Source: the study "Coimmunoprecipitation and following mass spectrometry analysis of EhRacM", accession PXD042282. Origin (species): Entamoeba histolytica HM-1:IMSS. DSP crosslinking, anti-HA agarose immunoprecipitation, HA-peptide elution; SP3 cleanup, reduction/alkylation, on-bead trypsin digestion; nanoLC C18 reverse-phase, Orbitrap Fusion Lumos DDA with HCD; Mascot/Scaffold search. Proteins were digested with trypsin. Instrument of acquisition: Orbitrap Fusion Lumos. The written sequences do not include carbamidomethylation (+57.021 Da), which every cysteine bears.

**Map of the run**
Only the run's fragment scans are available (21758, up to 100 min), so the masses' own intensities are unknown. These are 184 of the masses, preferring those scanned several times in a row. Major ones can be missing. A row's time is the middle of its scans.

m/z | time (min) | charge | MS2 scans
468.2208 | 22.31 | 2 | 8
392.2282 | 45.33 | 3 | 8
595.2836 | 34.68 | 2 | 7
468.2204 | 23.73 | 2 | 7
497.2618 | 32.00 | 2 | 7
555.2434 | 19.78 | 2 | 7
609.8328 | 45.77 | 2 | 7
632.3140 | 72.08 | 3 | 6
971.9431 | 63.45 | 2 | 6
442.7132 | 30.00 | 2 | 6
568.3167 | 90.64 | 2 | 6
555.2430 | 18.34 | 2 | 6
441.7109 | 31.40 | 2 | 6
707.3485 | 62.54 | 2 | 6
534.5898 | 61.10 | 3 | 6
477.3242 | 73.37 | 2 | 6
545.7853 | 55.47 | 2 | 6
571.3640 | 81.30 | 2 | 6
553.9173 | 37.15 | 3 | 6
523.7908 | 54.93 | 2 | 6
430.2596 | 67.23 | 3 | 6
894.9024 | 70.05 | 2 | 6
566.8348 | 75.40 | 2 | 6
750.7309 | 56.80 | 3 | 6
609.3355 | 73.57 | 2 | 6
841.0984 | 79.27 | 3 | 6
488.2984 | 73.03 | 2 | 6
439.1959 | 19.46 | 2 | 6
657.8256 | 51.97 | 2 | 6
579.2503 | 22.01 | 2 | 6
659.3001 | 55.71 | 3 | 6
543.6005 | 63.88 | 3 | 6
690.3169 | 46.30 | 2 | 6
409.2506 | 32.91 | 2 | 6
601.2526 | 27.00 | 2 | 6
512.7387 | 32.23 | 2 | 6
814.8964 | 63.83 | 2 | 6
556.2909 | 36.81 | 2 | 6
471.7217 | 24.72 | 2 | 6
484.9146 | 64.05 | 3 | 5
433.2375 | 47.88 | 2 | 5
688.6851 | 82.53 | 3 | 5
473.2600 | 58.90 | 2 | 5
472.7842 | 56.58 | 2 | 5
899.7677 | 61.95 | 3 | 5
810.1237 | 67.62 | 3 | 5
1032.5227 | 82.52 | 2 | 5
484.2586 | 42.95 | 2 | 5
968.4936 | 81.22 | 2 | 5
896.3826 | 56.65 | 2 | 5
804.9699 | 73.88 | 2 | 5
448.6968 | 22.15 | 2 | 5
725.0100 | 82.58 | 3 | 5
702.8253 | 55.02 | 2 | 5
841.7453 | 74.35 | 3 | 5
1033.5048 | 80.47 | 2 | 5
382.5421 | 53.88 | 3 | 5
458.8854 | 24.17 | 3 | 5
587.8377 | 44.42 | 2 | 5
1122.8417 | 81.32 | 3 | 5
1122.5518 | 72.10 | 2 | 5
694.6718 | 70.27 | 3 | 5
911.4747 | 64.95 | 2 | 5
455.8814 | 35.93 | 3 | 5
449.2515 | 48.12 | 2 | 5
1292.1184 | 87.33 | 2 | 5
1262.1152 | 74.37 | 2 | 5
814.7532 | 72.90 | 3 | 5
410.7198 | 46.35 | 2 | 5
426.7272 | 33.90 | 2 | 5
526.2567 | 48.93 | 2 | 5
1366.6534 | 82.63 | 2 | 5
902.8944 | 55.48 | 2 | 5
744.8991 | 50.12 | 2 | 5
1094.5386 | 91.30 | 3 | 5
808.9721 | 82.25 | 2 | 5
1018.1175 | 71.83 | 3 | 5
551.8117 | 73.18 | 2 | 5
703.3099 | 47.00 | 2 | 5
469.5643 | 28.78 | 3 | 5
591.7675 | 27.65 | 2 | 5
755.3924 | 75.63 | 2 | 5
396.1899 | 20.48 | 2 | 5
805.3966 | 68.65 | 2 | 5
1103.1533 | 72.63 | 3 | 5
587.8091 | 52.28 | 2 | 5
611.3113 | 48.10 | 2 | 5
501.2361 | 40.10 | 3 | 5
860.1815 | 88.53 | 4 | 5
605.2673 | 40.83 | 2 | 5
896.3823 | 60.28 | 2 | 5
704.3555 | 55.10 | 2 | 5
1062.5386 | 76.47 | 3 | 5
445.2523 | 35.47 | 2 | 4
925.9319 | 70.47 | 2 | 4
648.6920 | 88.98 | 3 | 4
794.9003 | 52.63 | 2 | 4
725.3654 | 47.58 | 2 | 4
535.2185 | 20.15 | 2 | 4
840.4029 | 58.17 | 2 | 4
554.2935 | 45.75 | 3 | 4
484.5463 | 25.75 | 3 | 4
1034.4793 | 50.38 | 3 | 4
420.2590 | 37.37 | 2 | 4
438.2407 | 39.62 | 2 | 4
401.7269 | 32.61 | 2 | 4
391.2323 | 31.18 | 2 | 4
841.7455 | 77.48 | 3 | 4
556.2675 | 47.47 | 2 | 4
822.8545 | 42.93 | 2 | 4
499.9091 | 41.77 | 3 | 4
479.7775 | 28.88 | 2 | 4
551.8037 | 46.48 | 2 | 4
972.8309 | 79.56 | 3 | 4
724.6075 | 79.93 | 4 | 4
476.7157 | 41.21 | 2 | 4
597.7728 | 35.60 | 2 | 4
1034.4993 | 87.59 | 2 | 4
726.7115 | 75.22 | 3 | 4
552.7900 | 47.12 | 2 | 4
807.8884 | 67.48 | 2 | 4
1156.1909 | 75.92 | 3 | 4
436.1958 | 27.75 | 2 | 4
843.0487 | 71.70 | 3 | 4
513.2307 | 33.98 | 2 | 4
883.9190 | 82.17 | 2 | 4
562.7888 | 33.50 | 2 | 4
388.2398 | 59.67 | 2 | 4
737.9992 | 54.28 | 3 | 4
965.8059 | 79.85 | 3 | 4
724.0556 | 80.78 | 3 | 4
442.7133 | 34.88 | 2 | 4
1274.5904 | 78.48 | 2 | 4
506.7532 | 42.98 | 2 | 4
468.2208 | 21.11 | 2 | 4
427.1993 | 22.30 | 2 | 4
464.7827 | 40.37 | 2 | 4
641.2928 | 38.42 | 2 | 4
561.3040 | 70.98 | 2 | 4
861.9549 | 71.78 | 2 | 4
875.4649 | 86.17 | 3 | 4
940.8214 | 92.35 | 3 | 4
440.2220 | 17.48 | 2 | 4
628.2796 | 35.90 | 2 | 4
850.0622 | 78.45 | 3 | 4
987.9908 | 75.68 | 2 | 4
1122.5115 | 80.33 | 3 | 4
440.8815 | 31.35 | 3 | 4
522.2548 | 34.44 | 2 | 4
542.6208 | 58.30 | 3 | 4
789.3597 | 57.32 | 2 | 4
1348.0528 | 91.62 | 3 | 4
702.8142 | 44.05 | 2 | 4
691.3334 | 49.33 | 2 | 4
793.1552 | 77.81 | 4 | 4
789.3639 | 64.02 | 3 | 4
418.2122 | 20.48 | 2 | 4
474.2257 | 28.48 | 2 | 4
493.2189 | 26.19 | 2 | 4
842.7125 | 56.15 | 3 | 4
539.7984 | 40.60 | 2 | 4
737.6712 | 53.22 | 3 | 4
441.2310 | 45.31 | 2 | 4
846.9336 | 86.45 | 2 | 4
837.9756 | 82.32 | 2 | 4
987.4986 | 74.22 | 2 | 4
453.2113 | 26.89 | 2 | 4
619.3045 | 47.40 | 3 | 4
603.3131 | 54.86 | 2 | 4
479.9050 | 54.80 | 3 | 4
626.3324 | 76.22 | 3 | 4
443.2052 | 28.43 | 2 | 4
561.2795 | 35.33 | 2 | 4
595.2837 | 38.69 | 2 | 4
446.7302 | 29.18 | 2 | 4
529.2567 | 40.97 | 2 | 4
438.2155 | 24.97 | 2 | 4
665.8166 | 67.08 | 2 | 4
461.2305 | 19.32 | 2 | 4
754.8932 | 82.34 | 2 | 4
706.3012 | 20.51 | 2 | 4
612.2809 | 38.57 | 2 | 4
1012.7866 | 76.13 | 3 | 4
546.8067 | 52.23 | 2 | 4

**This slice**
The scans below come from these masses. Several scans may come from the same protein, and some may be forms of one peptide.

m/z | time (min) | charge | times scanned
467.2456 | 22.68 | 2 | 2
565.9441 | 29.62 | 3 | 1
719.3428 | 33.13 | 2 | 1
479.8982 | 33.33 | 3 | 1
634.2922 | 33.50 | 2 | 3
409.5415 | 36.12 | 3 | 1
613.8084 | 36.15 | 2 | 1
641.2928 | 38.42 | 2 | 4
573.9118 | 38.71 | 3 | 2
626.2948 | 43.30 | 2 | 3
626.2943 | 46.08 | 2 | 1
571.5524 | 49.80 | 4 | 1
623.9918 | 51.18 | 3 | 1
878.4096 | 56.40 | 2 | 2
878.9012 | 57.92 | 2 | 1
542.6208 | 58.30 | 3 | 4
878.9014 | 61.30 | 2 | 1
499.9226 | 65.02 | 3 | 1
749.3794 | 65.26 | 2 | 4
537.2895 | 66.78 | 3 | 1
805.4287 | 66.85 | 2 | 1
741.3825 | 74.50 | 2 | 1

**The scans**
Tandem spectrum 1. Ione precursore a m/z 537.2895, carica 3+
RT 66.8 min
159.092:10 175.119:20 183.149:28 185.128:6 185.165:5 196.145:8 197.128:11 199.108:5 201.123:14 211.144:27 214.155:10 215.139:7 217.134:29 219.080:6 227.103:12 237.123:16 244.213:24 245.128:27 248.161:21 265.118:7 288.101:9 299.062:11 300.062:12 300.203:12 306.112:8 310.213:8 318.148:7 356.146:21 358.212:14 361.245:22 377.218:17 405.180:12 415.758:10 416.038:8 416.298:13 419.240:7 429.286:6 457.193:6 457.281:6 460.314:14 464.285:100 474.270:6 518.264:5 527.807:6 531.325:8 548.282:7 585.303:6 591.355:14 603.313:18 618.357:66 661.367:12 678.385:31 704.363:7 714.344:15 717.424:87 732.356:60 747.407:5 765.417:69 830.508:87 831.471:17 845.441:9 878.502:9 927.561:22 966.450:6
Match: KFTPEEISSMVLTK
Probability correct: 0.99
From: Heat shock protein 70, putative (EHI_052860, C4M3S5)
Explained peaks:
mz,ion
765.417,y7
732.356,b6
678.385,y6
361.245,y3
248.161,y2
356.146,internal-PEE
603.313,b5
377.218,b3
714.344,b6-H2O
591.355,y5
460.314,y4
405.180,internal-SSMV
288.101,internal-SSM-H2O
845.441,b7
878.502,y8
306.112,internal-SSM
704.363,a6
318.148,internal-SMV
474.270,b4
457.193,internal-TPEE
585.303,b5-H2O
747.407,y7-H2O
Looks chimeric with: QIGIIEPFR, 2+, precursor 536.81. Ions: y1 175.119, y3 419.240, y4 548.282, y5 661.367, y7 831.471

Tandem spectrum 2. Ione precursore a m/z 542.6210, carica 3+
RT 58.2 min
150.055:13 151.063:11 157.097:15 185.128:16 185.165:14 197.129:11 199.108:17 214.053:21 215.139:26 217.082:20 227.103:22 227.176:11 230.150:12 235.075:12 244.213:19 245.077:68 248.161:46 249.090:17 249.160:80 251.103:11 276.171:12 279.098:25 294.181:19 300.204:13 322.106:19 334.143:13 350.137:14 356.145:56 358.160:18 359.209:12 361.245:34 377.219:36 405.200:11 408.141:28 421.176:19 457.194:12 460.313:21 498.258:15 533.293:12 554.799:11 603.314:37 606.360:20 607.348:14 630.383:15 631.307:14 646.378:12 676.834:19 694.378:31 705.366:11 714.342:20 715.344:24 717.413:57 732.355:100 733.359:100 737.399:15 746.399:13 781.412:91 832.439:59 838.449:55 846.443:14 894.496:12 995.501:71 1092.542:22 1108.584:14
Relative to scan 1, the neutral mass is about 15.99 Da heavier. Shared peaks include scan 1's b3, b5, b6, y2, y3 and y4. Moved by the same mass: scan 1's y5 to 607.348, y6 to 694.378, y7 to 781.412, y8 to 894.496.
Match: KFTPEEISSM(+15.99)VLTK
Probability correct: 0.99
From: Heat shock protein 70, putative (EHI_052860, C4M3S5)
Explained peaks:
mz,ion
732.355,b6
781.412,y7
717.413,y7-CH4SO
356.145,internal-PEE
248.161,y2
603.314,b5
377.219,b3
361.245,y3
694.378,y6
460.313,y4
714.342,b6-H2O
421.176,internal-SSM(+15.99)V
322.106,internal-SSM(+15.99)
630.383,y6-CH4SO
607.348,y5
334.143,internal-SM(+15.99)V
457.194,internal-TPEE
894.496,y8
230.150,y2-H2O
359.209,b3-H2O
276.171,b2

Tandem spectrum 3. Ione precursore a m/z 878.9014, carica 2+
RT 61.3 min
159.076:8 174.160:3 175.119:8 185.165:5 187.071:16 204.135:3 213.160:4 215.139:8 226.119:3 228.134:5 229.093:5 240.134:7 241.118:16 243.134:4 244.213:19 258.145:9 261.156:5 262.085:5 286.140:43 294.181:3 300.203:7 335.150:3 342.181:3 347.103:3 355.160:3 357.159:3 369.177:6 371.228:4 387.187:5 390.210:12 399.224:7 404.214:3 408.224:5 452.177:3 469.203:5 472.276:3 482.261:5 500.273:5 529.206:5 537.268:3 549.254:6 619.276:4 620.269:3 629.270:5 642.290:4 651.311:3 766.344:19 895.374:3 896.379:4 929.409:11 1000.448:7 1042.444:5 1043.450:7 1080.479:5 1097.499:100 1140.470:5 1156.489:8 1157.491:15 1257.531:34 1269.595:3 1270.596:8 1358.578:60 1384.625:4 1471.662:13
Match: N(+0.98)AVITCPAYFNDSQR
Probability correct: 0.98
From: Heat shock protein 70, putative (EHI_052860, C4M3S5)
Explained peaks:
mz,ion
1097.499,y9
1358.578,y11
286.140,b3
1257.531,y10
766.344,y6
187.071,b2
1471.662,y12
390.210,y3
929.409,y7
258.145,a3
175.119,y1
215.139,internal-IT
159.076,a2
1000.448,y8
399.224,b4
549.254,y9^2
185.165,internal-VI-CO
500.273,b5
1080.479,y9-NH3
262.085,internal-TC
629.270,y10^2
482.261,b5-H2O
213.160,internal-VI
619.276,y5
371.228,a4
642.290,b6-H2O
472.276,a5
620.269,y10-H2O^2

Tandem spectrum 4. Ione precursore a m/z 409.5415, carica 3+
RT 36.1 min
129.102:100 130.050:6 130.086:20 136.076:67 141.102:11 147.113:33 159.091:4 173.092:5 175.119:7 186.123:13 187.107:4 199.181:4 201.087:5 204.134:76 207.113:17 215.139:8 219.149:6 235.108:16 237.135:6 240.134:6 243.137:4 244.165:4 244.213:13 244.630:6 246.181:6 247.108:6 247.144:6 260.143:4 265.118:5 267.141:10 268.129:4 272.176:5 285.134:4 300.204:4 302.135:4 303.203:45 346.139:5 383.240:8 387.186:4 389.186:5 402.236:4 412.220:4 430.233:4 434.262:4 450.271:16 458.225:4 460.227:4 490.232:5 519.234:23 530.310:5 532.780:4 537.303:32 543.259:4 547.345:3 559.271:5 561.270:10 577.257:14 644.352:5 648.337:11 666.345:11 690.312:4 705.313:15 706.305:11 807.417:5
Match: MKETAESFVGK
Probability correct: 0.99
From: Heat shock protein 70, putative (EHI_052860, C4M3S5)
Explained peaks:
mz,ion
129.102,y1-H2O
204.134,y2
303.203,y3
147.113,y1
537.303,y5
130.086,y1-NH3
450.271,y4
186.123,y2-H2O
666.345,y6
648.337,y6-H2O
561.270,b5
389.186,b3
490.232,b4
187.107,y2-NH3
430.233,internal-KETA
260.143,b2
543.259,b5-H2O
302.135,internal-ETA
690.312,b6

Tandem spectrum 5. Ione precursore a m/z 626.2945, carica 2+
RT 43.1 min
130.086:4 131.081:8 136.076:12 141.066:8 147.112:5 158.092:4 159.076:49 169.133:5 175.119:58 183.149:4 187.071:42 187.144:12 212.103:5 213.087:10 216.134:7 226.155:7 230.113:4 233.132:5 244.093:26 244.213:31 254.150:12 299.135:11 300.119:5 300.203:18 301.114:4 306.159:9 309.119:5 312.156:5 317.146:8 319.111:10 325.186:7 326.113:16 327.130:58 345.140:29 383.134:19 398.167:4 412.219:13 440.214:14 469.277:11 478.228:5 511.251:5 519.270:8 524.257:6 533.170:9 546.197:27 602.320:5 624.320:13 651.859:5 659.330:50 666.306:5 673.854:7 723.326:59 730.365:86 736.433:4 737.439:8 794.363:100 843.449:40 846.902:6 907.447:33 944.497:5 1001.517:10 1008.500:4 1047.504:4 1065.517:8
Match: DAGTIAGM(+15.99)NVMR
Probability correct: 0.99
From: Heat shock protein 70, putative (EHI_052860, C4M3S5)
Explained peaks:
mz,ion
794.363,y7
730.365,y7-CH4SO
723.326,y6
327.130,b4-H2O
175.119,y1
659.330,y6-CH4SO
159.076,a2
187.071,b2
843.449,y8-CH4SO
907.447,y8
345.140,b4
244.093,b3
440.214,b5-H2O
1001.517,y10-CH4SO
306.159,y2
317.146,a4
1065.517,y10
519.270,y4
524.257,y10-H2O^2
212.103,internal-AGT-H2O
511.251,b6-H2O
944.497,y9-CH4SO
666.306,y5
1047.504,y10-H2O
230.113,internal-AGT
158.092,y1-NH3
1008.500,y9

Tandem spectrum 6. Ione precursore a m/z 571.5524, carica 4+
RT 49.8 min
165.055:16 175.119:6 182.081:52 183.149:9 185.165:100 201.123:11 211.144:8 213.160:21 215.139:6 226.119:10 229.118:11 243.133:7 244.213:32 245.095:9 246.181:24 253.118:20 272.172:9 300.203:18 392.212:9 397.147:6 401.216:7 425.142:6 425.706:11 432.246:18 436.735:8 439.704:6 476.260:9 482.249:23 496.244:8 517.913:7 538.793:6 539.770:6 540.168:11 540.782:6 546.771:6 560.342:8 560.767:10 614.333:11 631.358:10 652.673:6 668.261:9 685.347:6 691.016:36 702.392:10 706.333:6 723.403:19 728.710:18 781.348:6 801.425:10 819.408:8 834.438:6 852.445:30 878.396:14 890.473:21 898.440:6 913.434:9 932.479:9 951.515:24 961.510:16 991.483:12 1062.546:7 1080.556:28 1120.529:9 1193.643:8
Match: VIDDGHDKPLIEVEYKGEVK
Probability correct: 0.99
From: Heat shock protein 70, putative (EHI_052860, C4M3S5)
Explained peaks:
mz,ion
185.165,a2
691.016,y18^3
852.445,y7
1080.556,y9
951.515,y8
246.181,y2
213.160,b2
723.403,y6
728.710,y19^3
432.246,y4
201.123,internal-ID-CO
229.118,internal-ID
614.333,y16^3
702.392,y12^2
476.260,y8^2
183.149,internal-PL-CO
560.342,y5
211.144,internal-PL
1193.643,y10
1062.546,y9-H2O
243.133,internal-IE
652.673,y17^3
425.142,internal-DDGH
834.438,y7-H2O
215.139,internal-IE-CO
540.782,y9^2

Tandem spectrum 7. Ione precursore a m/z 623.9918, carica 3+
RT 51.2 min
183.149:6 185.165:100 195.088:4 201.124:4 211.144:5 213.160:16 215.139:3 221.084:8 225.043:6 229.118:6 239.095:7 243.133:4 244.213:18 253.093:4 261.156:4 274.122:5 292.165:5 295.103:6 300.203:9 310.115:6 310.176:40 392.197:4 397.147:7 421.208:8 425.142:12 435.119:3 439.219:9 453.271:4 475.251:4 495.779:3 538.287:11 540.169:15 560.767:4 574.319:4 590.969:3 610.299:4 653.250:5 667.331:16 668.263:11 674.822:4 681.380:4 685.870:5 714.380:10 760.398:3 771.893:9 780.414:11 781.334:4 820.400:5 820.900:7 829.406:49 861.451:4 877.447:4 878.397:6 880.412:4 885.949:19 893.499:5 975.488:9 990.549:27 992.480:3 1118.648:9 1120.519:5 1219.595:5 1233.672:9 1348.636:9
Compared with scan 6, the neutral mass is about 413.23 Da lighter. The peaks in common include that scan's b2. Shifted by that mass: scan 6's y6 to 310.176 (y2 here), y7 to 439.219 (y3 here), y8 to 538.287 (y4 here), y9 to 667.331 (y5 here), y10 to 780.414 (y6 here).
Match: VIDDGHDKPLIEVEYK
Probability correct: 0.99
From: Heat shock protein 70, putative (EHI_052860, C4M3S5)
Explained peaks:
mz,ion
185.165,a2
829.406,y14^2
310.176,y2
990.549,y8
885.949,y15^2
213.160,b2
667.331,y5
425.142,internal-DDGH
780.414,y6
538.287,y4
714.380,y12^2
439.219,y3
1233.672,y10
1118.648,y9
771.893,y13^2
421.208,y3-H2O
820.900,y14-NH3^2
183.149,internal-PL-CO
229.118,internal-ID
310.115,internal-DGH
685.870,y11^2
211.144,internal-PL
893.499,y7
820.400,y14-H2O^2
292.165,y2-H2O
201.124,internal-ID-CO
253.093,internal-HD
453.271,internal-PLIE
681.380,internal-PLIEVE
195.088,internal-GH
880.412,b8
243.133,internal-IE
495.779,y8^2
590.969,y15^3
215.139,internal-IE-CO

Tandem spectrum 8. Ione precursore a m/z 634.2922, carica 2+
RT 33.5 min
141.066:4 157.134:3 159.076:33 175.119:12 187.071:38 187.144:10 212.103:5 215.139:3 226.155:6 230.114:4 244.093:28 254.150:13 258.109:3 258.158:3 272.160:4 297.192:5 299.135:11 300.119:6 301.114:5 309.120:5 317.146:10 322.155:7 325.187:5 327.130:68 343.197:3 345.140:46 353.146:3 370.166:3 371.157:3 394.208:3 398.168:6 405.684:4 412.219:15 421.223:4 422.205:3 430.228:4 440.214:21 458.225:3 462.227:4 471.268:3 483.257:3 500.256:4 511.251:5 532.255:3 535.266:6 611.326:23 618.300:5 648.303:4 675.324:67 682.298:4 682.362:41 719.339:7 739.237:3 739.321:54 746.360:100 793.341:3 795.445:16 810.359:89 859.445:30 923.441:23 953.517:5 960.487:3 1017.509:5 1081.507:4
Relative to scan 5, this peptide measures about 16.00 Da heavier. Shared peaks include that scan's b2, b3, b4 and y1. Moved by the same mass: scan 5's y2 to 322.155, y4 to 535.266, y5 to 682.298, y6 to 739.321, y7 to 810.359.
Match: DAGTIAGM(+15.99)NVM(+15.99)R
Probability correct: 0.99
From: Heat shock protein 70, putative (EHI_052860, C4M3S5)
Explained peaks:
mz,ion
746.360,y7-CH4SO
810.359,y7
327.130,b4-H2O
675.324,y6-CH4SO
739.321,y6
345.140,b4
187.071,b2
159.076,a2
859.445,y8-CH4SO
244.093,b3
923.441,y8
440.214,b5-H2O
254.150,internal-GTI-H2O
175.119,y1
187.144,internal-TI-CO
317.146,a4
322.155,y2
535.266,y4
618.300,y5-CH4SO
1017.509,y10-CH4SO
511.251,b6-H2O
212.103,internal-AGT-H2O
405.684,y7^2
682.298,y5
230.114,internal-AGT
462.227,y8^2
430.228,a5
421.223,y3
272.160,internal-GTI
1081.507,y10
532.255,y10-H2O^2
343.197,internal-AGTI
458.225,b5
471.268,y4-CH4SO
215.139,internal-TI
960.487,y9-CH4SO
793.341,y7-NH3
258.158,y2-CH4SO
370.166,y6^2

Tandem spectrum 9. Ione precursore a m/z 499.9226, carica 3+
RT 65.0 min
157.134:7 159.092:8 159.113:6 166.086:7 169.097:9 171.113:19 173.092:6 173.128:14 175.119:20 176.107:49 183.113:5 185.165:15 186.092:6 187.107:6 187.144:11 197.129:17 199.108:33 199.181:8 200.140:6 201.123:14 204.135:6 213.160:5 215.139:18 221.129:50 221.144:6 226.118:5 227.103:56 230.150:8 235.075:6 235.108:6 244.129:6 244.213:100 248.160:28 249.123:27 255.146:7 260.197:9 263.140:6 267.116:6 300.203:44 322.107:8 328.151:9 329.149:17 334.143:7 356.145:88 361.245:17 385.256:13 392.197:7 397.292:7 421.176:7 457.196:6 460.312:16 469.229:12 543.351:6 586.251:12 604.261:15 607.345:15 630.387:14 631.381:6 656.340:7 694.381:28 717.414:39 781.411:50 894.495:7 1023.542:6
Compared with scan 2, the neutral mass is about 128.10 Da lighter. The peaks in common include that scan's y2, y3, y4, y5, y6, y7 and y8. Moved by the same mass: that scan's b3 to 249.123 (b2 here), b6 to 604.261 (b5 here).
Match: FTPEEISSM(+15.99)VLTK
Probability correct: 0.99
From: Heat shock protein 70, putative (EHI_052860, C4M3S5)
Explained peaks:
mz,ion
356.145,internal-PEE
221.129,a2
781.411,y7
717.414,y7-CH4SO
248.160,y2
694.381,y6
249.123,b2
361.245,y3
460.312,y4
604.261,b5
607.345,y5
469.229,internal-PEEI
586.251,b5-H2O
328.151,internal-TPE
230.150,y2-H2O
322.107,internal-SSM(+15.99)
421.176,internal-SSM(+15.99)V
334.143,internal-SM(+15.99)V
894.495,y8
543.351,y5-CH4SO
457.196,internal-TPEE
1023.542,y9

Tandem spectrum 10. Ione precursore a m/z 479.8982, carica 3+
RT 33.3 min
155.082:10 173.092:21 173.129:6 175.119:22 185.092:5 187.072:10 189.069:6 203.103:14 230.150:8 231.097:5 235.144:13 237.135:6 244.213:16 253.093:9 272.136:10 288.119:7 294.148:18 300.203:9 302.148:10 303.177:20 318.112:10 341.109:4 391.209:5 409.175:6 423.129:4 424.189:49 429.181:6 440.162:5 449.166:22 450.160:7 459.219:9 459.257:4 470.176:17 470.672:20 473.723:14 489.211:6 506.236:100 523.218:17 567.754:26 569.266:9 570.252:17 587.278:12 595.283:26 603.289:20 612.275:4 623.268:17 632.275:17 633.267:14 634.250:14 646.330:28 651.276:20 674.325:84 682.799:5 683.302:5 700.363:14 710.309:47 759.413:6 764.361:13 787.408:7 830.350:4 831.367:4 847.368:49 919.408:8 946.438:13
Match: RFSDPAIQNDM(+15.99)K
Probability correct: 0.99
From: Heat shock protein 70, putative (EHI_052860, C4M3S5)
Explained peaks:
mz,ion
506.236,b4
674.325,b6
646.330,a6
567.754,y10^2
603.289,b5
651.276,y5
294.148,y2
523.218,y4
634.250,y5-NH3
700.363,y6-CH4SO
633.267,y5-H2O
764.361,y6
587.278,y5-CH4SO
302.148,b5^2
459.219,y4-CH4SO
230.150,y2-CH4SO
787.408,b7
409.175,y3
759.413,a7
489.211,b4-NH3
391.209,b3
Looks chimeric with: ATEGMVHDYEQR, 3+, precursor 479.21. Ions: b2 173.092, y1 175.119, y2 303.177, y4 595.283, y5 710.309, y6 847.368, y7 946.438

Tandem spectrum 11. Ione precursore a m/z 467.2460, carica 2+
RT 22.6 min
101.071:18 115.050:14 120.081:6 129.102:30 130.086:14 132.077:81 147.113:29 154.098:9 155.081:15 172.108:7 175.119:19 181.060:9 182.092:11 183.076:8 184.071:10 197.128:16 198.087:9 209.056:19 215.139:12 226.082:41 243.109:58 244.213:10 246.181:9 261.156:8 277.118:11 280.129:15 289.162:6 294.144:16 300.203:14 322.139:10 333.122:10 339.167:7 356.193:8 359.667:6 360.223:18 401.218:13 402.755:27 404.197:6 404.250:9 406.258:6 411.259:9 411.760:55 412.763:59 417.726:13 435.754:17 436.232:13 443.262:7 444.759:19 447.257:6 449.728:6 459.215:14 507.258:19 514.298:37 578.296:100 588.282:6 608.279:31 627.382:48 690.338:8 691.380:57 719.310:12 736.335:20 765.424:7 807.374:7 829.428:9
Match: NQIAM(+15.99)NVK
Probability correct: 0.99
From: Heat shock protein 70, putative (EHI_052860, C4M3S5)
Explained peaks:
mz,ion
578.296,y5
243.109,b2
691.380,y6
627.382,y6-CH4SO
226.082,b2-NH3
514.298,y5-CH4SO
129.102,y1-H2O
147.113,y1
507.258,y4
101.071,imm(Q)
360.223,y3
130.086,y1-NH3
333.122,internal-AM(+15.99)N
246.181,y2
356.193,b3
443.262,y4-CH4SO
339.167,b3-NH3
Looks chimeric with: QAQGDFNR, 2+, precursor 468.22. Ions: y1 175.119, y2 289.162, y3 436.232, y5 608.279, y6 736.335, y7 807.374

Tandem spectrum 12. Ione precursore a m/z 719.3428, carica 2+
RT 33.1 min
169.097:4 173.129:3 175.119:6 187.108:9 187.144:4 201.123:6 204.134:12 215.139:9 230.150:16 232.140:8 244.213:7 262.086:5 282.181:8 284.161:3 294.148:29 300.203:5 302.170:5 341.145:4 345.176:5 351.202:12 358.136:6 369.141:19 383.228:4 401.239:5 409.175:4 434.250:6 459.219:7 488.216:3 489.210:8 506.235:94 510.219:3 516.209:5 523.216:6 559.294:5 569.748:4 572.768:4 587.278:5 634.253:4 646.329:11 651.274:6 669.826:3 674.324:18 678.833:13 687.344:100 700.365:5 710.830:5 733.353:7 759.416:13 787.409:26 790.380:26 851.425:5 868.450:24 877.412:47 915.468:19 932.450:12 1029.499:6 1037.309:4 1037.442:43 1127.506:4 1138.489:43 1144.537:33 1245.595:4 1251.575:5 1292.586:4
Same neutral mass as scan 10, in a different charge state and at about the same time. Shared peaks include that scan's b4, b6, b7, y2, y3, y4 and y5.
Match: RFSDPAIQNDM(+15.99)K
Probability correct: 0.99
From: Heat shock protein 70, putative (EHI_052860, C4M3S5)
Explained peaks:
mz,ion
687.344,parent-CH4SO^2
506.235,b4
1144.537,b10
294.148,y2
787.409,b7
868.450,y8-CH4SO
915.468,b8
674.324,b6
230.150,y2-CH4SO
759.416,a7
932.450,y8
646.329,a6
489.210,b4-NH3
282.181,internal-PAI
459.219,y4-CH4SO
651.274,y5
523.216,y4
358.136,internal-QND
587.278,y5-CH4SO
700.365,y6-CH4SO
710.830,parent-NH3^2
345.176,y3-CH4SO
409.175,y3
1127.506,b10-NH3
634.253,y5-NH3
572.768,b10^2

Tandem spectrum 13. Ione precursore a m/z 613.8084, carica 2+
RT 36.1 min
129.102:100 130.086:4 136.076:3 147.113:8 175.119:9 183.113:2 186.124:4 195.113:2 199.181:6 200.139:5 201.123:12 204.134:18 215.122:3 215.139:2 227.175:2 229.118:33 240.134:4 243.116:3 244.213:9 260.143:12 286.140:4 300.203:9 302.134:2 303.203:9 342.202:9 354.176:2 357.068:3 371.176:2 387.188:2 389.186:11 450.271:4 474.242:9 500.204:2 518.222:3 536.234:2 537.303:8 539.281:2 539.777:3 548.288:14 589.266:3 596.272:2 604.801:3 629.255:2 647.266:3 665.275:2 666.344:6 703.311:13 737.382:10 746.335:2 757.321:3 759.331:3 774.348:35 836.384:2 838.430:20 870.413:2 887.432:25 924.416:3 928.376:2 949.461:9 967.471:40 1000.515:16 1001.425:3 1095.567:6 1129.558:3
The same neutral mass as scan 4, in a different charge state and at about the same time. Recurring here: scan 4's b2, b3, y1, y2, y3, y4, y5 and y6.
Match: MKETAESFVGK
Probability correct: 0.99
From: Heat shock protein 70, putative (EHI_052860, C4M3S5)
Explained peaks:
mz,ion
129.102,y1-H2O
967.471,y9
838.430,y8
204.134,y2
548.288,y10^2
260.143,b2
389.186,b3
737.382,y7
303.203,y3
949.461,y9-H2O
537.303,y5
147.113,y1
666.344,y6
1095.567,y10
130.086,y1-NH3
450.271,y4
186.124,y2-H2O
924.416,b8
243.116,b2-NH3
539.777,y10-NH3^2
604.801,parent-H2O^2
759.331,b7-H2O
371.176,b3-H2O
539.281,y10-H2O^2
302.134,internal-ETA

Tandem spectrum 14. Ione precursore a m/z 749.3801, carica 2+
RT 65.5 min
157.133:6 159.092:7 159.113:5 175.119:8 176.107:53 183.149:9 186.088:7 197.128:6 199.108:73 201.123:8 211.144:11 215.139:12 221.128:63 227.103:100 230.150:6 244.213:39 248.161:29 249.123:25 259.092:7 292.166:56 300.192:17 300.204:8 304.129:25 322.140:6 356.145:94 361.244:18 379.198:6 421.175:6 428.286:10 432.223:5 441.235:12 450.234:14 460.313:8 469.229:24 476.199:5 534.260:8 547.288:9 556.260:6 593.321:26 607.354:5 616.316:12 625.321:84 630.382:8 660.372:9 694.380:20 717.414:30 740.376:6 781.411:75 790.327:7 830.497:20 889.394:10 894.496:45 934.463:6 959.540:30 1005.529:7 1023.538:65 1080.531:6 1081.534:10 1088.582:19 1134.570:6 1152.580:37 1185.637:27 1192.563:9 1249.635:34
The same neutral mass as scan 9, in a different charge state and at about the same time. The peaks in common include scan 9's y2, y3, y4, y5, y6, y7, y8 and y9.
Match: FTPEEISSM(+15.99)VLTK
Probability correct: 0.99
From: Heat shock protein 70, putative (EHI_052860, C4M3S5)
Explained peaks:
mz,ion
356.145,internal-PEE
625.321,y11^2
781.411,y7
1023.538,y9
221.128,a2
894.496,y8
1152.580,y10
1249.635,y11
717.414,y7-CH4SO
959.540,y9-CH4SO
248.161,y2
1185.637,y11-CH4SO
593.321,y11-CH4SO^2
249.123,b2
469.229,internal-PEEI
694.380,y6
830.497,y8-CH4SO
1088.582,y10-CH4SO
361.244,y3
616.316,y11-H2O^2
630.382,y6-CH4SO
460.313,y4
1005.529,y9-H2O
421.175,internal-SSM(+15.99)V
740.376,parent-H2O^2
230.150,y2-H2O
556.260,internal-PEEIS
1134.570,y10-H2O
607.354,y5

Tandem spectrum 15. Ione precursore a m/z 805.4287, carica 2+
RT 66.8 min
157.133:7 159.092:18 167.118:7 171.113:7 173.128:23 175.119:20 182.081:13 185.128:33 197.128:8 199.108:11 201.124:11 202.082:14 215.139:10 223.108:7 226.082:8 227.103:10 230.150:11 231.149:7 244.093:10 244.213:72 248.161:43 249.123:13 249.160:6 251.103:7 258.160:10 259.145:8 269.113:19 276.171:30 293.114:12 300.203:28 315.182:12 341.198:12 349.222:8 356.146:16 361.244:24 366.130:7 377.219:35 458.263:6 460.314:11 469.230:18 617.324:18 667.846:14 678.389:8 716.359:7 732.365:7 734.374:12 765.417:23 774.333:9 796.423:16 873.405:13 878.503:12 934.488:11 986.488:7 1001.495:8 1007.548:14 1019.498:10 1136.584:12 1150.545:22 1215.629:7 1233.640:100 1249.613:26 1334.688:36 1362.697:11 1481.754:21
The same neutral mass as scan 1, at another charge and at about the same time. Recurring here: that scan's b3, y2, y3, y4, y6, y7 and y8.
Match: KFTPEEISSMVLTK
Probability correct: 0.99
From: Heat shock protein 70, putative (EHI_052860, C4M3S5)
Explained peaks:
mz,ion
1233.640,y11
248.161,y2
1334.688,y12
377.219,b3
276.171,b2
1249.613,b11
361.244,y3
173.128,internal-IS-CO
765.417,y7
1150.545,b10
1481.754,y13
469.230,internal-PEEI
617.324,y11^2
356.146,internal-PEE
796.423,parent-H2O^2
1007.548,y9
667.846,y12^2
249.123,internal-FT
1136.584,y10
878.503,y8
201.124,internal-IS
1362.697,b12
199.108,internal-TP
230.150,y2-H2O
460.314,y4
215.139,internal-LT
1019.498,b9
227.103,internal-PE
258.160,b2-H2O
259.145,b2-NH3
1001.495,b9-H2O
197.128,internal-LT-H2O
678.389,y6
349.222,a3
171.113,internal-TP-CO
1215.629,y11-H2O

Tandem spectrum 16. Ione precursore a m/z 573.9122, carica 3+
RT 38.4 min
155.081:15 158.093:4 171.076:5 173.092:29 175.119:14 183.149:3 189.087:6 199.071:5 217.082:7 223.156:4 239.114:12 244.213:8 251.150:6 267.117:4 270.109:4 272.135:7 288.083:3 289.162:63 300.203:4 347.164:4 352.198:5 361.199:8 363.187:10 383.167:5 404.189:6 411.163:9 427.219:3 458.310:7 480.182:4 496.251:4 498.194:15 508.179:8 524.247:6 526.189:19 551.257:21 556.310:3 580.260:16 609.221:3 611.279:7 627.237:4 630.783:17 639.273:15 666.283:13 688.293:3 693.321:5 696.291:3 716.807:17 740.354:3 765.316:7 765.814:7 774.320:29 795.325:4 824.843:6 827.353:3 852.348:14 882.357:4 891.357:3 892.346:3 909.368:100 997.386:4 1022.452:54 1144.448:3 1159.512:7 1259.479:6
Match: ATN(+0.98)GDTHLGGEDFDNR
Probability correct: 0.99
From: Heat shock protein 70, putative (EHI_052860, C4M3S5)
Explained peaks:
mz,ion
909.368,y8
289.162,y2
1022.452,y9
774.320,y14^2
173.092,b2
551.257,y4
630.783,y11^2
716.807,y13^2
580.260,y10^2
155.081,b2-H2O
852.348,y7
175.119,y1
666.283,y5
239.114,internal-TH
411.163,internal-GDTH
765.814,y14-NH3^2
217.082,internal-TN(+0.98)
1159.512,y10
765.316,y14-H2O^2
272.135,y2-NH3
824.843,y15^2
404.189,y3
251.150,internal-HL
189.087,internal-TN(+0.98)-CO
352.198,internal-THL
199.071,internal-TN(+0.98)-H2O
270.109,b3-H2O
223.156,internal-HL-CO
795.325,y6
158.093,y1-NH3
892.346,y8-NH3
288.083,internal-N(+0.98)GD
688.293,y12^2
891.357,y8-H2O

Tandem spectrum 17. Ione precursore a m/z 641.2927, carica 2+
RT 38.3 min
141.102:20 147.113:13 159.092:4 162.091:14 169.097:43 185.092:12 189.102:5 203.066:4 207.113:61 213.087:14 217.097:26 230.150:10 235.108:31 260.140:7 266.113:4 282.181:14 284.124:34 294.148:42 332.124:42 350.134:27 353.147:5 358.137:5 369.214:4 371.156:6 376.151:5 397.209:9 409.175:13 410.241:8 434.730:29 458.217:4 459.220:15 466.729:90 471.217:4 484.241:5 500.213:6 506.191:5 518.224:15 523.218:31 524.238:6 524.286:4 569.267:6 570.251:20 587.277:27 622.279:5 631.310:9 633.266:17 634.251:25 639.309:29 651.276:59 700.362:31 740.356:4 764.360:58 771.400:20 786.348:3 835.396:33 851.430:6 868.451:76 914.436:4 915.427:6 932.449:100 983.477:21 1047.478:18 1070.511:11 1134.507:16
Compared with scan 12, the neutral mass is about 156.10 Da lighter. The peaks in common include scan 12's y2, y3, y4, y5 and y8. Moved by the same mass: that scan's b4 to 350.134 (b3 here), b6 to 518.224 (b5 here), b7 to 631.310 (b6 here).
Match: FSDPAIQNDM(+15.99)K
Probability correct: 0.99
From: Heat shock protein 70, putative (EHI_052860, C4M3S5)
Explained peaks:
mz,ion
932.449,y8
466.729,y8^2
868.451,y8-CH4SO
207.113,a2
651.276,y5
764.360,y6
169.097,internal-PA
332.124,b3-H2O
294.148,y2
284.124,internal-DPA
835.396,y7
700.362,y6-CH4SO
523.218,y4
235.108,b2
639.309,internal-PAIQND
434.730,y8-CH4SO^2
587.277,y5-CH4SO
350.134,b3
217.097,b2-H2O
634.251,y5-NH3
983.477,y9-CH4SO
141.102,internal-PA-CO
771.400,y7-CH4SO
1047.478,y9
633.266,y5-H2O
1134.507,y10
518.224,b5
459.220,y4-CH4SO
213.087,internal-DP
282.181,internal-PAI
409.175,y3
147.113,y1
185.092,internal-DP-CO
1070.511,y10-CH4SO
230.150,y2-CH4SO
631.310,b6
397.209,internal-DPAI
410.241,internal-PAIQ
371.156,internal-SDPA
524.238,y9^2
500.213,b5-H2O
915.427,y8-NH3
358.137,internal-QND
506.191,y4-NH3
524.286,internal-PAIQN
458.217,y8-NH3^2
914.436,y8-H2O
203.066,internal-SD
471.217,internal-IQND

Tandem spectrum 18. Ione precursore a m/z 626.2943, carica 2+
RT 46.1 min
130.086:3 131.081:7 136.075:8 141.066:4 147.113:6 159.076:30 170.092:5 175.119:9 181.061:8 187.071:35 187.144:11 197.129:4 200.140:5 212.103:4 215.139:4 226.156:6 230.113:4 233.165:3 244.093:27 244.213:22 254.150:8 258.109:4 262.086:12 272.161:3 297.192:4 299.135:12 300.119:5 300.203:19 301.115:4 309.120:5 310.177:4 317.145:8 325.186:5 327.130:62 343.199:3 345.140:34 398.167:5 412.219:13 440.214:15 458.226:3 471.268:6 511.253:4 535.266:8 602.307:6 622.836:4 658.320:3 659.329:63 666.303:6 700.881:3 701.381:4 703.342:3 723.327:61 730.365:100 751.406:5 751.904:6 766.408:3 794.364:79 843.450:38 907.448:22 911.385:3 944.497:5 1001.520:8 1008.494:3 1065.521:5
Same precursor as scan 5, but 3 min later. A modification may sit on another residue here, which would move the fragments between the two sites. The peaks in common include scan 5's b4, y1, y5, y6, y7, y8, y9 and y10.
Match: DAGTIAGMNVM(+15.99)R
Probability correct: 0.95
From: Heat shock protein 70, putative (EHI_052860, C4M3S5)
Explained peaks:
mz,ion
730.365,y7-CH4SO
794.364,y7
659.329,y6-CH4SO
327.130,b4-H2O
723.327,y6
843.450,y8-CH4SO
187.071,b2
345.140,b4
159.076,a2
244.093,b3
907.448,y8
440.214,b5-H2O
187.144,internal-TI-CO
175.119,y1
1001.520,y10-CH4SO
254.150,internal-GTI-H2O
535.266,y4
317.145,a4
602.307,y5-CH4SO
666.303,y5
471.268,y4-CH4SO
944.497,y9-CH4SO
1065.521,y10
212.103,internal-AGT-H2O
230.113,internal-AGT
511.253,b6-H2O
215.139,internal-TI
197.129,internal-TI-H2O
1008.494,y9
272.161,internal-GTI
343.199,internal-AGTI
458.226,b5

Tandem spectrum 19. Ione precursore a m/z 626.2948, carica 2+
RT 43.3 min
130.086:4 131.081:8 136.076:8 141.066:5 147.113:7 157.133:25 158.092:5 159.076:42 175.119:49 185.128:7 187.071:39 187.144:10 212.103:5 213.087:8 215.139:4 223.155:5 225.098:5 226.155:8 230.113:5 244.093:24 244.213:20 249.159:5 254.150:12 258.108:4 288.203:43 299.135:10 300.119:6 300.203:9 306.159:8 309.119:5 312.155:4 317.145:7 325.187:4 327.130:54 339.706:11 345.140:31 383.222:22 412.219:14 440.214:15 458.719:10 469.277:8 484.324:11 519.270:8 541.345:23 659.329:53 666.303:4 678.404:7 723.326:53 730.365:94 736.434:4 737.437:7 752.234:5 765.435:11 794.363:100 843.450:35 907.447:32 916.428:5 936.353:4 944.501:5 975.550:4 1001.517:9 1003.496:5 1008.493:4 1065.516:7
Same precursor as scan 5 and at about the same time. Recurring here: that scan's y2, y4, y5, y6, y7, y8, y9 and y10.
Match: DAGTIAGM(+15.99)NVMR
Probability correct: 0.99
From: Heat shock protein 70, putative (EHI_052860, C4M3S5)
Explained peaks:
mz,ion
794.363,y7
730.365,y7-CH4SO
327.130,b4-H2O
659.329,y6-CH4SO
723.326,y6
175.119,y1
159.076,a2
187.071,b2
843.450,y8-CH4SO
907.447,y8
345.140,b4
157.133,internal-IA-CO
244.093,b3
440.214,b5-H2O
187.144,internal-TI-CO
1001.517,y10-CH4SO
306.159,y2
519.270,y4
317.145,a4
1065.516,y10
185.128,internal-IA
212.103,internal-AGT-H2O
158.092,y1-NH3
944.501,y9-CH4SO
230.113,internal-AGT
215.139,internal-TI
666.303,y5
1008.493,y9

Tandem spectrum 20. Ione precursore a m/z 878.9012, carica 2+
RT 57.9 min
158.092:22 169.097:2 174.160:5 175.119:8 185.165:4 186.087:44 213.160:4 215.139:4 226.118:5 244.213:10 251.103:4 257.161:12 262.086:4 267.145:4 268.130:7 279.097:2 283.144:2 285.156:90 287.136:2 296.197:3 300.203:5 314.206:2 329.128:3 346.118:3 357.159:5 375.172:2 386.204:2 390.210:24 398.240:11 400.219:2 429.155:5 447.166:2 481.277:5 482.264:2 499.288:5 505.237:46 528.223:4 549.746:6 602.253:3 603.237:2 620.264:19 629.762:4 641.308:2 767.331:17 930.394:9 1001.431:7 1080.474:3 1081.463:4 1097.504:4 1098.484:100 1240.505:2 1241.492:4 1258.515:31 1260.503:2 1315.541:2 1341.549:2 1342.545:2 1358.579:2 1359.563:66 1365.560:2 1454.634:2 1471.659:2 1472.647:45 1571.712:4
Match: NAVITCPAYFN(+0.98)DSQR
Probability correct: 0.99
From: Heat shock protein 70, putative (EHI_052860, C4M3S5)
Explained peaks:
mz,ion
1098.484,y9
285.156,b3
1359.563,y11
505.237,y4
1472.647,y12
186.087,b2
1258.515,y10
390.210,y3
158.092,a2
620.264,y5
767.331,y6
257.161,a3
398.240,b4
930.394,y7
175.119,y1
1001.431,y8
268.130,b3-NH3
549.746,y9^2
357.159,internal-ITC-H2O
481.277,b5-H2O
499.288,b5
267.145,b3-H2O
215.139,internal-IT
213.160,internal-VI
262.086,internal-TC
629.762,y10^2
1241.492,y10-NH3
1081.463,y9-NH3
185.165,internal-VI-CO
1571.712,y13
602.253,y5-H2O
1080.474,y9-H2O
329.128,internal-CPA
296.197,internal-VIT-H2O
314.206,internal-VIT
375.172,internal-ITC
641.308,b6-H2O
169.097,internal-PA
603.237,y5-NH3
1342.545,y11-NH3
1341.549,y11-H2O
1454.634,b13
482.264,b5-NH3
1240.505,y10-H2O

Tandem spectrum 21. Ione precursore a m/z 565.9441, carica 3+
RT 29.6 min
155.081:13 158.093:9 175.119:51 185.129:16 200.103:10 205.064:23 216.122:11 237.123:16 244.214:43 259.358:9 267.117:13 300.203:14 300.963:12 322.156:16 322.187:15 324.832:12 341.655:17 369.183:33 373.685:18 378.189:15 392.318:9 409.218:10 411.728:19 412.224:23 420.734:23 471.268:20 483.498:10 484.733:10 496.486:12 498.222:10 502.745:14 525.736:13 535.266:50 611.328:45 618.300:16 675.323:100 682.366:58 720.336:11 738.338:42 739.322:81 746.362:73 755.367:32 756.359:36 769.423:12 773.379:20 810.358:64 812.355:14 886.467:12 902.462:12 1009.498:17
Against scan 8, the neutral mass is about 428.24 Da heavier. Recurring here: that scan's y1, y2, y4, y6 and y7. Moved by the same mass: scan 8's b4 to 773.379 (b8 here), b5 to 886.467 (b9 here).
Match: QATKDAGTIAGM(+15.99)NVM(+15.99)R
Probability correct: 0.99
From: Heat shock protein 70, putative (EHI_052860, C4M3S5)
Explained peaks:
mz,ion
675.323,y6-CH4SO
739.322,y6
746.362,y7-CH4SO
810.358,y7
175.119,y1
535.266,y4
756.359,b8-NH3
755.367,b8-H2O
412.224,b4-NH3
773.379,b8
471.268,y4-CH4SO
341.655,y5^2
618.300,y5-CH4SO
322.156,y2
378.189,b8-H2O^2
886.467,b9
200.103,b2
158.093,y1-NH3

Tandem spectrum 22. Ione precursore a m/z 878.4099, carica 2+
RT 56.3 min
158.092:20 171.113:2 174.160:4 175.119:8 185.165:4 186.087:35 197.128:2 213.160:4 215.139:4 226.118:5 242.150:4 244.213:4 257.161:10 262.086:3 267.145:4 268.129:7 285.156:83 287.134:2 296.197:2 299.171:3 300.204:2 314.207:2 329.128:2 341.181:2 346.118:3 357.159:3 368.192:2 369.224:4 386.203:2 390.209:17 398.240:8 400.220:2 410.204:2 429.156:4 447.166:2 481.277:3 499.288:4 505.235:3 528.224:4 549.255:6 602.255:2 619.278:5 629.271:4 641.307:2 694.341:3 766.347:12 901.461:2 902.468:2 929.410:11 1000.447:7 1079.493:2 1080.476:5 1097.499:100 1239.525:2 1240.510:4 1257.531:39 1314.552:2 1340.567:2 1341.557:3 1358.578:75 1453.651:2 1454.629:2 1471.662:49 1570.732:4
Compared with scan 20, this peptide measures about 0.98 Da lighter. The peaks in common include scan 20's b2, b3, b4, b5, y1, y3 and y4. Shifted by that mass: scan 20's b13 to 1453.651, y5 to 619.278, y6 to 766.347, y7 to 929.410, y8 to 1000.447.
Match: NAVITCPAYFNDSQR
Probability correct: 0.99
From: Heat shock protein 70, putative (EHI_052860, C4M3S5)
Explained peaks:
mz,ion
1097.499,y9
285.156,b3
1358.578,y11
1471.662,y12
1257.531,y10
186.087,b2
158.092,a2
390.209,y3
766.347,y6
929.410,y7
257.161,a3
398.240,b4
175.119,y1
268.129,b3-NH3
1000.447,y8
549.255,y9^2
619.278,y5
1080.476,y9-NH3
185.165,internal-VI-CO
267.145,b3-H2O
1570.732,y13
213.160,internal-VI
499.288,b5
215.139,internal-IT
629.271,y10^2
1240.510,y10-NH3
262.086,internal-TC
481.277,b5-H2O
505.235,y4
1341.557,y11-NH3
296.197,internal-VIT-H2O
602.255,y5-NH3
1454.629,y12-NH3
314.207,internal-VIT
329.128,internal-CPA
1079.493,y9-H2O
641.307,b6-H2O
171.113,internal-AV
1340.567,y11-H2O
197.128,internal-IT-H2O
1239.525,y10-H2O
1453.651,b13

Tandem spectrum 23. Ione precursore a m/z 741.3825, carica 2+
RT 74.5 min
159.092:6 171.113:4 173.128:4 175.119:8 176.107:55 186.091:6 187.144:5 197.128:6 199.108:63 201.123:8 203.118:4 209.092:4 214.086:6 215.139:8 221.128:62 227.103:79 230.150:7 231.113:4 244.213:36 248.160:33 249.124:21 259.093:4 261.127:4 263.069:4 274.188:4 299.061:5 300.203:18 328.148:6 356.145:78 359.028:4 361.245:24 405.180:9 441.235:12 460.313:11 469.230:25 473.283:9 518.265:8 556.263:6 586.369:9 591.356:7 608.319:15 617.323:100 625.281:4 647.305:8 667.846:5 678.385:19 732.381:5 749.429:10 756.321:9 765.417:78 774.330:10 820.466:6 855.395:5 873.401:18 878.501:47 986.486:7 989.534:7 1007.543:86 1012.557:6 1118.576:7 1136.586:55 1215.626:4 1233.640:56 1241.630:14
Compared with scan 14, the neutral mass is about 16.00 Da lighter. Shared peaks include that scan's b2, y2, y3 and y4. Moved by the same mass: scan 14's y5 to 591.356, y6 to 678.385, y7 to 765.417, y8 to 878.501, y9 to 1007.543.
Match: FTPEEISSMVLTK
Probability correct: 0.99
From: Heat shock protein 70, putative (EHI_052860, C4M3S5)
Explained peaks:
mz,ion
617.323,y11^2
1007.543,y9
227.103,internal-PE
765.417,y7
356.145,internal-PEE
199.108,internal-TP
221.128,a2
1233.640,y11
1136.586,y10
878.501,y8
248.160,y2
469.230,internal-PEEI
361.245,y3
249.124,b2
678.385,y6
873.401,b8-H2O
608.319,y11-H2O^2
460.313,y4
405.180,internal-SSMV
215.139,internal-LT
201.123,internal-IS
230.150,y2-H2O
989.534,y9-H2O
1118.576,y10-H2O
591.356,y5
328.148,internal-TPE
556.263,internal-PEEIS
197.128,internal-LT-H2O
667.846,y12^2
732.381,parent-H2O^2
187.144,internal-LT-CO
171.113,internal-TP-CO
173.128,internal-IS-CO
231.113,b2-H2O
1215.626,y11-H2O
209.092,internal-PE-H2O
259.093,internal-EE

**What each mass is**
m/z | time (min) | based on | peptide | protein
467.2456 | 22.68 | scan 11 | NQIAM(+15.99)NVK | Heat shock protein 70, putative (C4M3S5)
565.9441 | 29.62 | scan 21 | QATKDAGTIAGM(+15.99)NVM(+15.99)R | Heat shock protein 70, putative (C4M3S5)
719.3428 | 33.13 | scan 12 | RFSDPAIQNDM(+15.99)K | Heat shock protein 70, putative (C4M3S5)
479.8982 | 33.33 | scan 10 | RFSDPAIQNDM(+15.99)K | Heat shock protein 70, putative (C4M3S5)
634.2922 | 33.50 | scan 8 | DAGTIAGM(+15.99)NVM(+15.99)R | Heat shock protein 70, putative (C4M3S5)
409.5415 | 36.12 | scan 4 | MKETAESFVGK | Heat shock protein 70, putative (C4M3S5)
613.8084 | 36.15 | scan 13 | MKETAESFVGK | Heat shock protein 70, putative (C4M3S5)
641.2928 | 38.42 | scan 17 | FSDPAIQNDM(+15.99)K | Heat shock protein 70, putative (C4M3S5)
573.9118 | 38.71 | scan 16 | ATN(+0.98)GDTHLGGEDFDNR | Heat shock protein 70, putative (C4M3S5)
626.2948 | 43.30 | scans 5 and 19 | DAGTIAGM(+15.99)NVMR | Heat shock protein 70, putative (C4M3S5)
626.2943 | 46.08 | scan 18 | DAGTIAGMNVM(+15.99)R | Heat shock protein 70, putative (C4M3S5)
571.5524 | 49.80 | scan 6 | VIDDGHDKPLIEVEYKGEVK | Heat shock protein 70, putative (C4M3S5)
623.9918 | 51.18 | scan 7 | VIDDGHDKPLIEVEYK | Heat shock protein 70, putative (C4M3S5)
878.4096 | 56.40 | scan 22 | NAVITCPAYFNDSQR | Heat shock protein 70, putative (C4M3S5)
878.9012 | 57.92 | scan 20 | NAVITCPAYFN(+0.98)DSQR | Heat shock protein 70, putative (C4M3S5)
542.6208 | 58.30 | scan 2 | KFTPEEISSM(+15.99)VLTK | Heat shock protein 70, putative (C4M3S5)
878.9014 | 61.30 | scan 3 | N(+0.98)AVITCPAYFNDSQR | Heat shock protein 70, putative (C4M3S5)
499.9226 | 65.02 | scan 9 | FTPEEISSM(+15.99)VLTK | Heat shock protein 70, putative (C4M3S5)
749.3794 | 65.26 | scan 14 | FTPEEISSM(+15.99)VLTK | Heat shock protein 70, putative (C4M3S5)
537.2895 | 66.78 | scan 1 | KFTPEEISSMVLTK | Heat shock protein 70, putative (C4M3S5)
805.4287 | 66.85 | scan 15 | KFTPEEISSMVLTK | Heat shock protein 70, putative (C4M3S5)
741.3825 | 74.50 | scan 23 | FTPEEISSMVLTK | Heat shock protein 70, putative (C4M3S5)

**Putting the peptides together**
- Scans 1, 2, 3, 4, 5, 6, 7, 8, 9, 10, 11, 12, 13, 14, 15, 16, 17, 18, 19, 20, 21, 22 and 23: 12 peptides of Heat shock protein 70, putative (EHI_052860, C4M3S5). These scans cover residues 59-66, 79-90, 96-140, 144-174 and 224-239 of its 656 residues.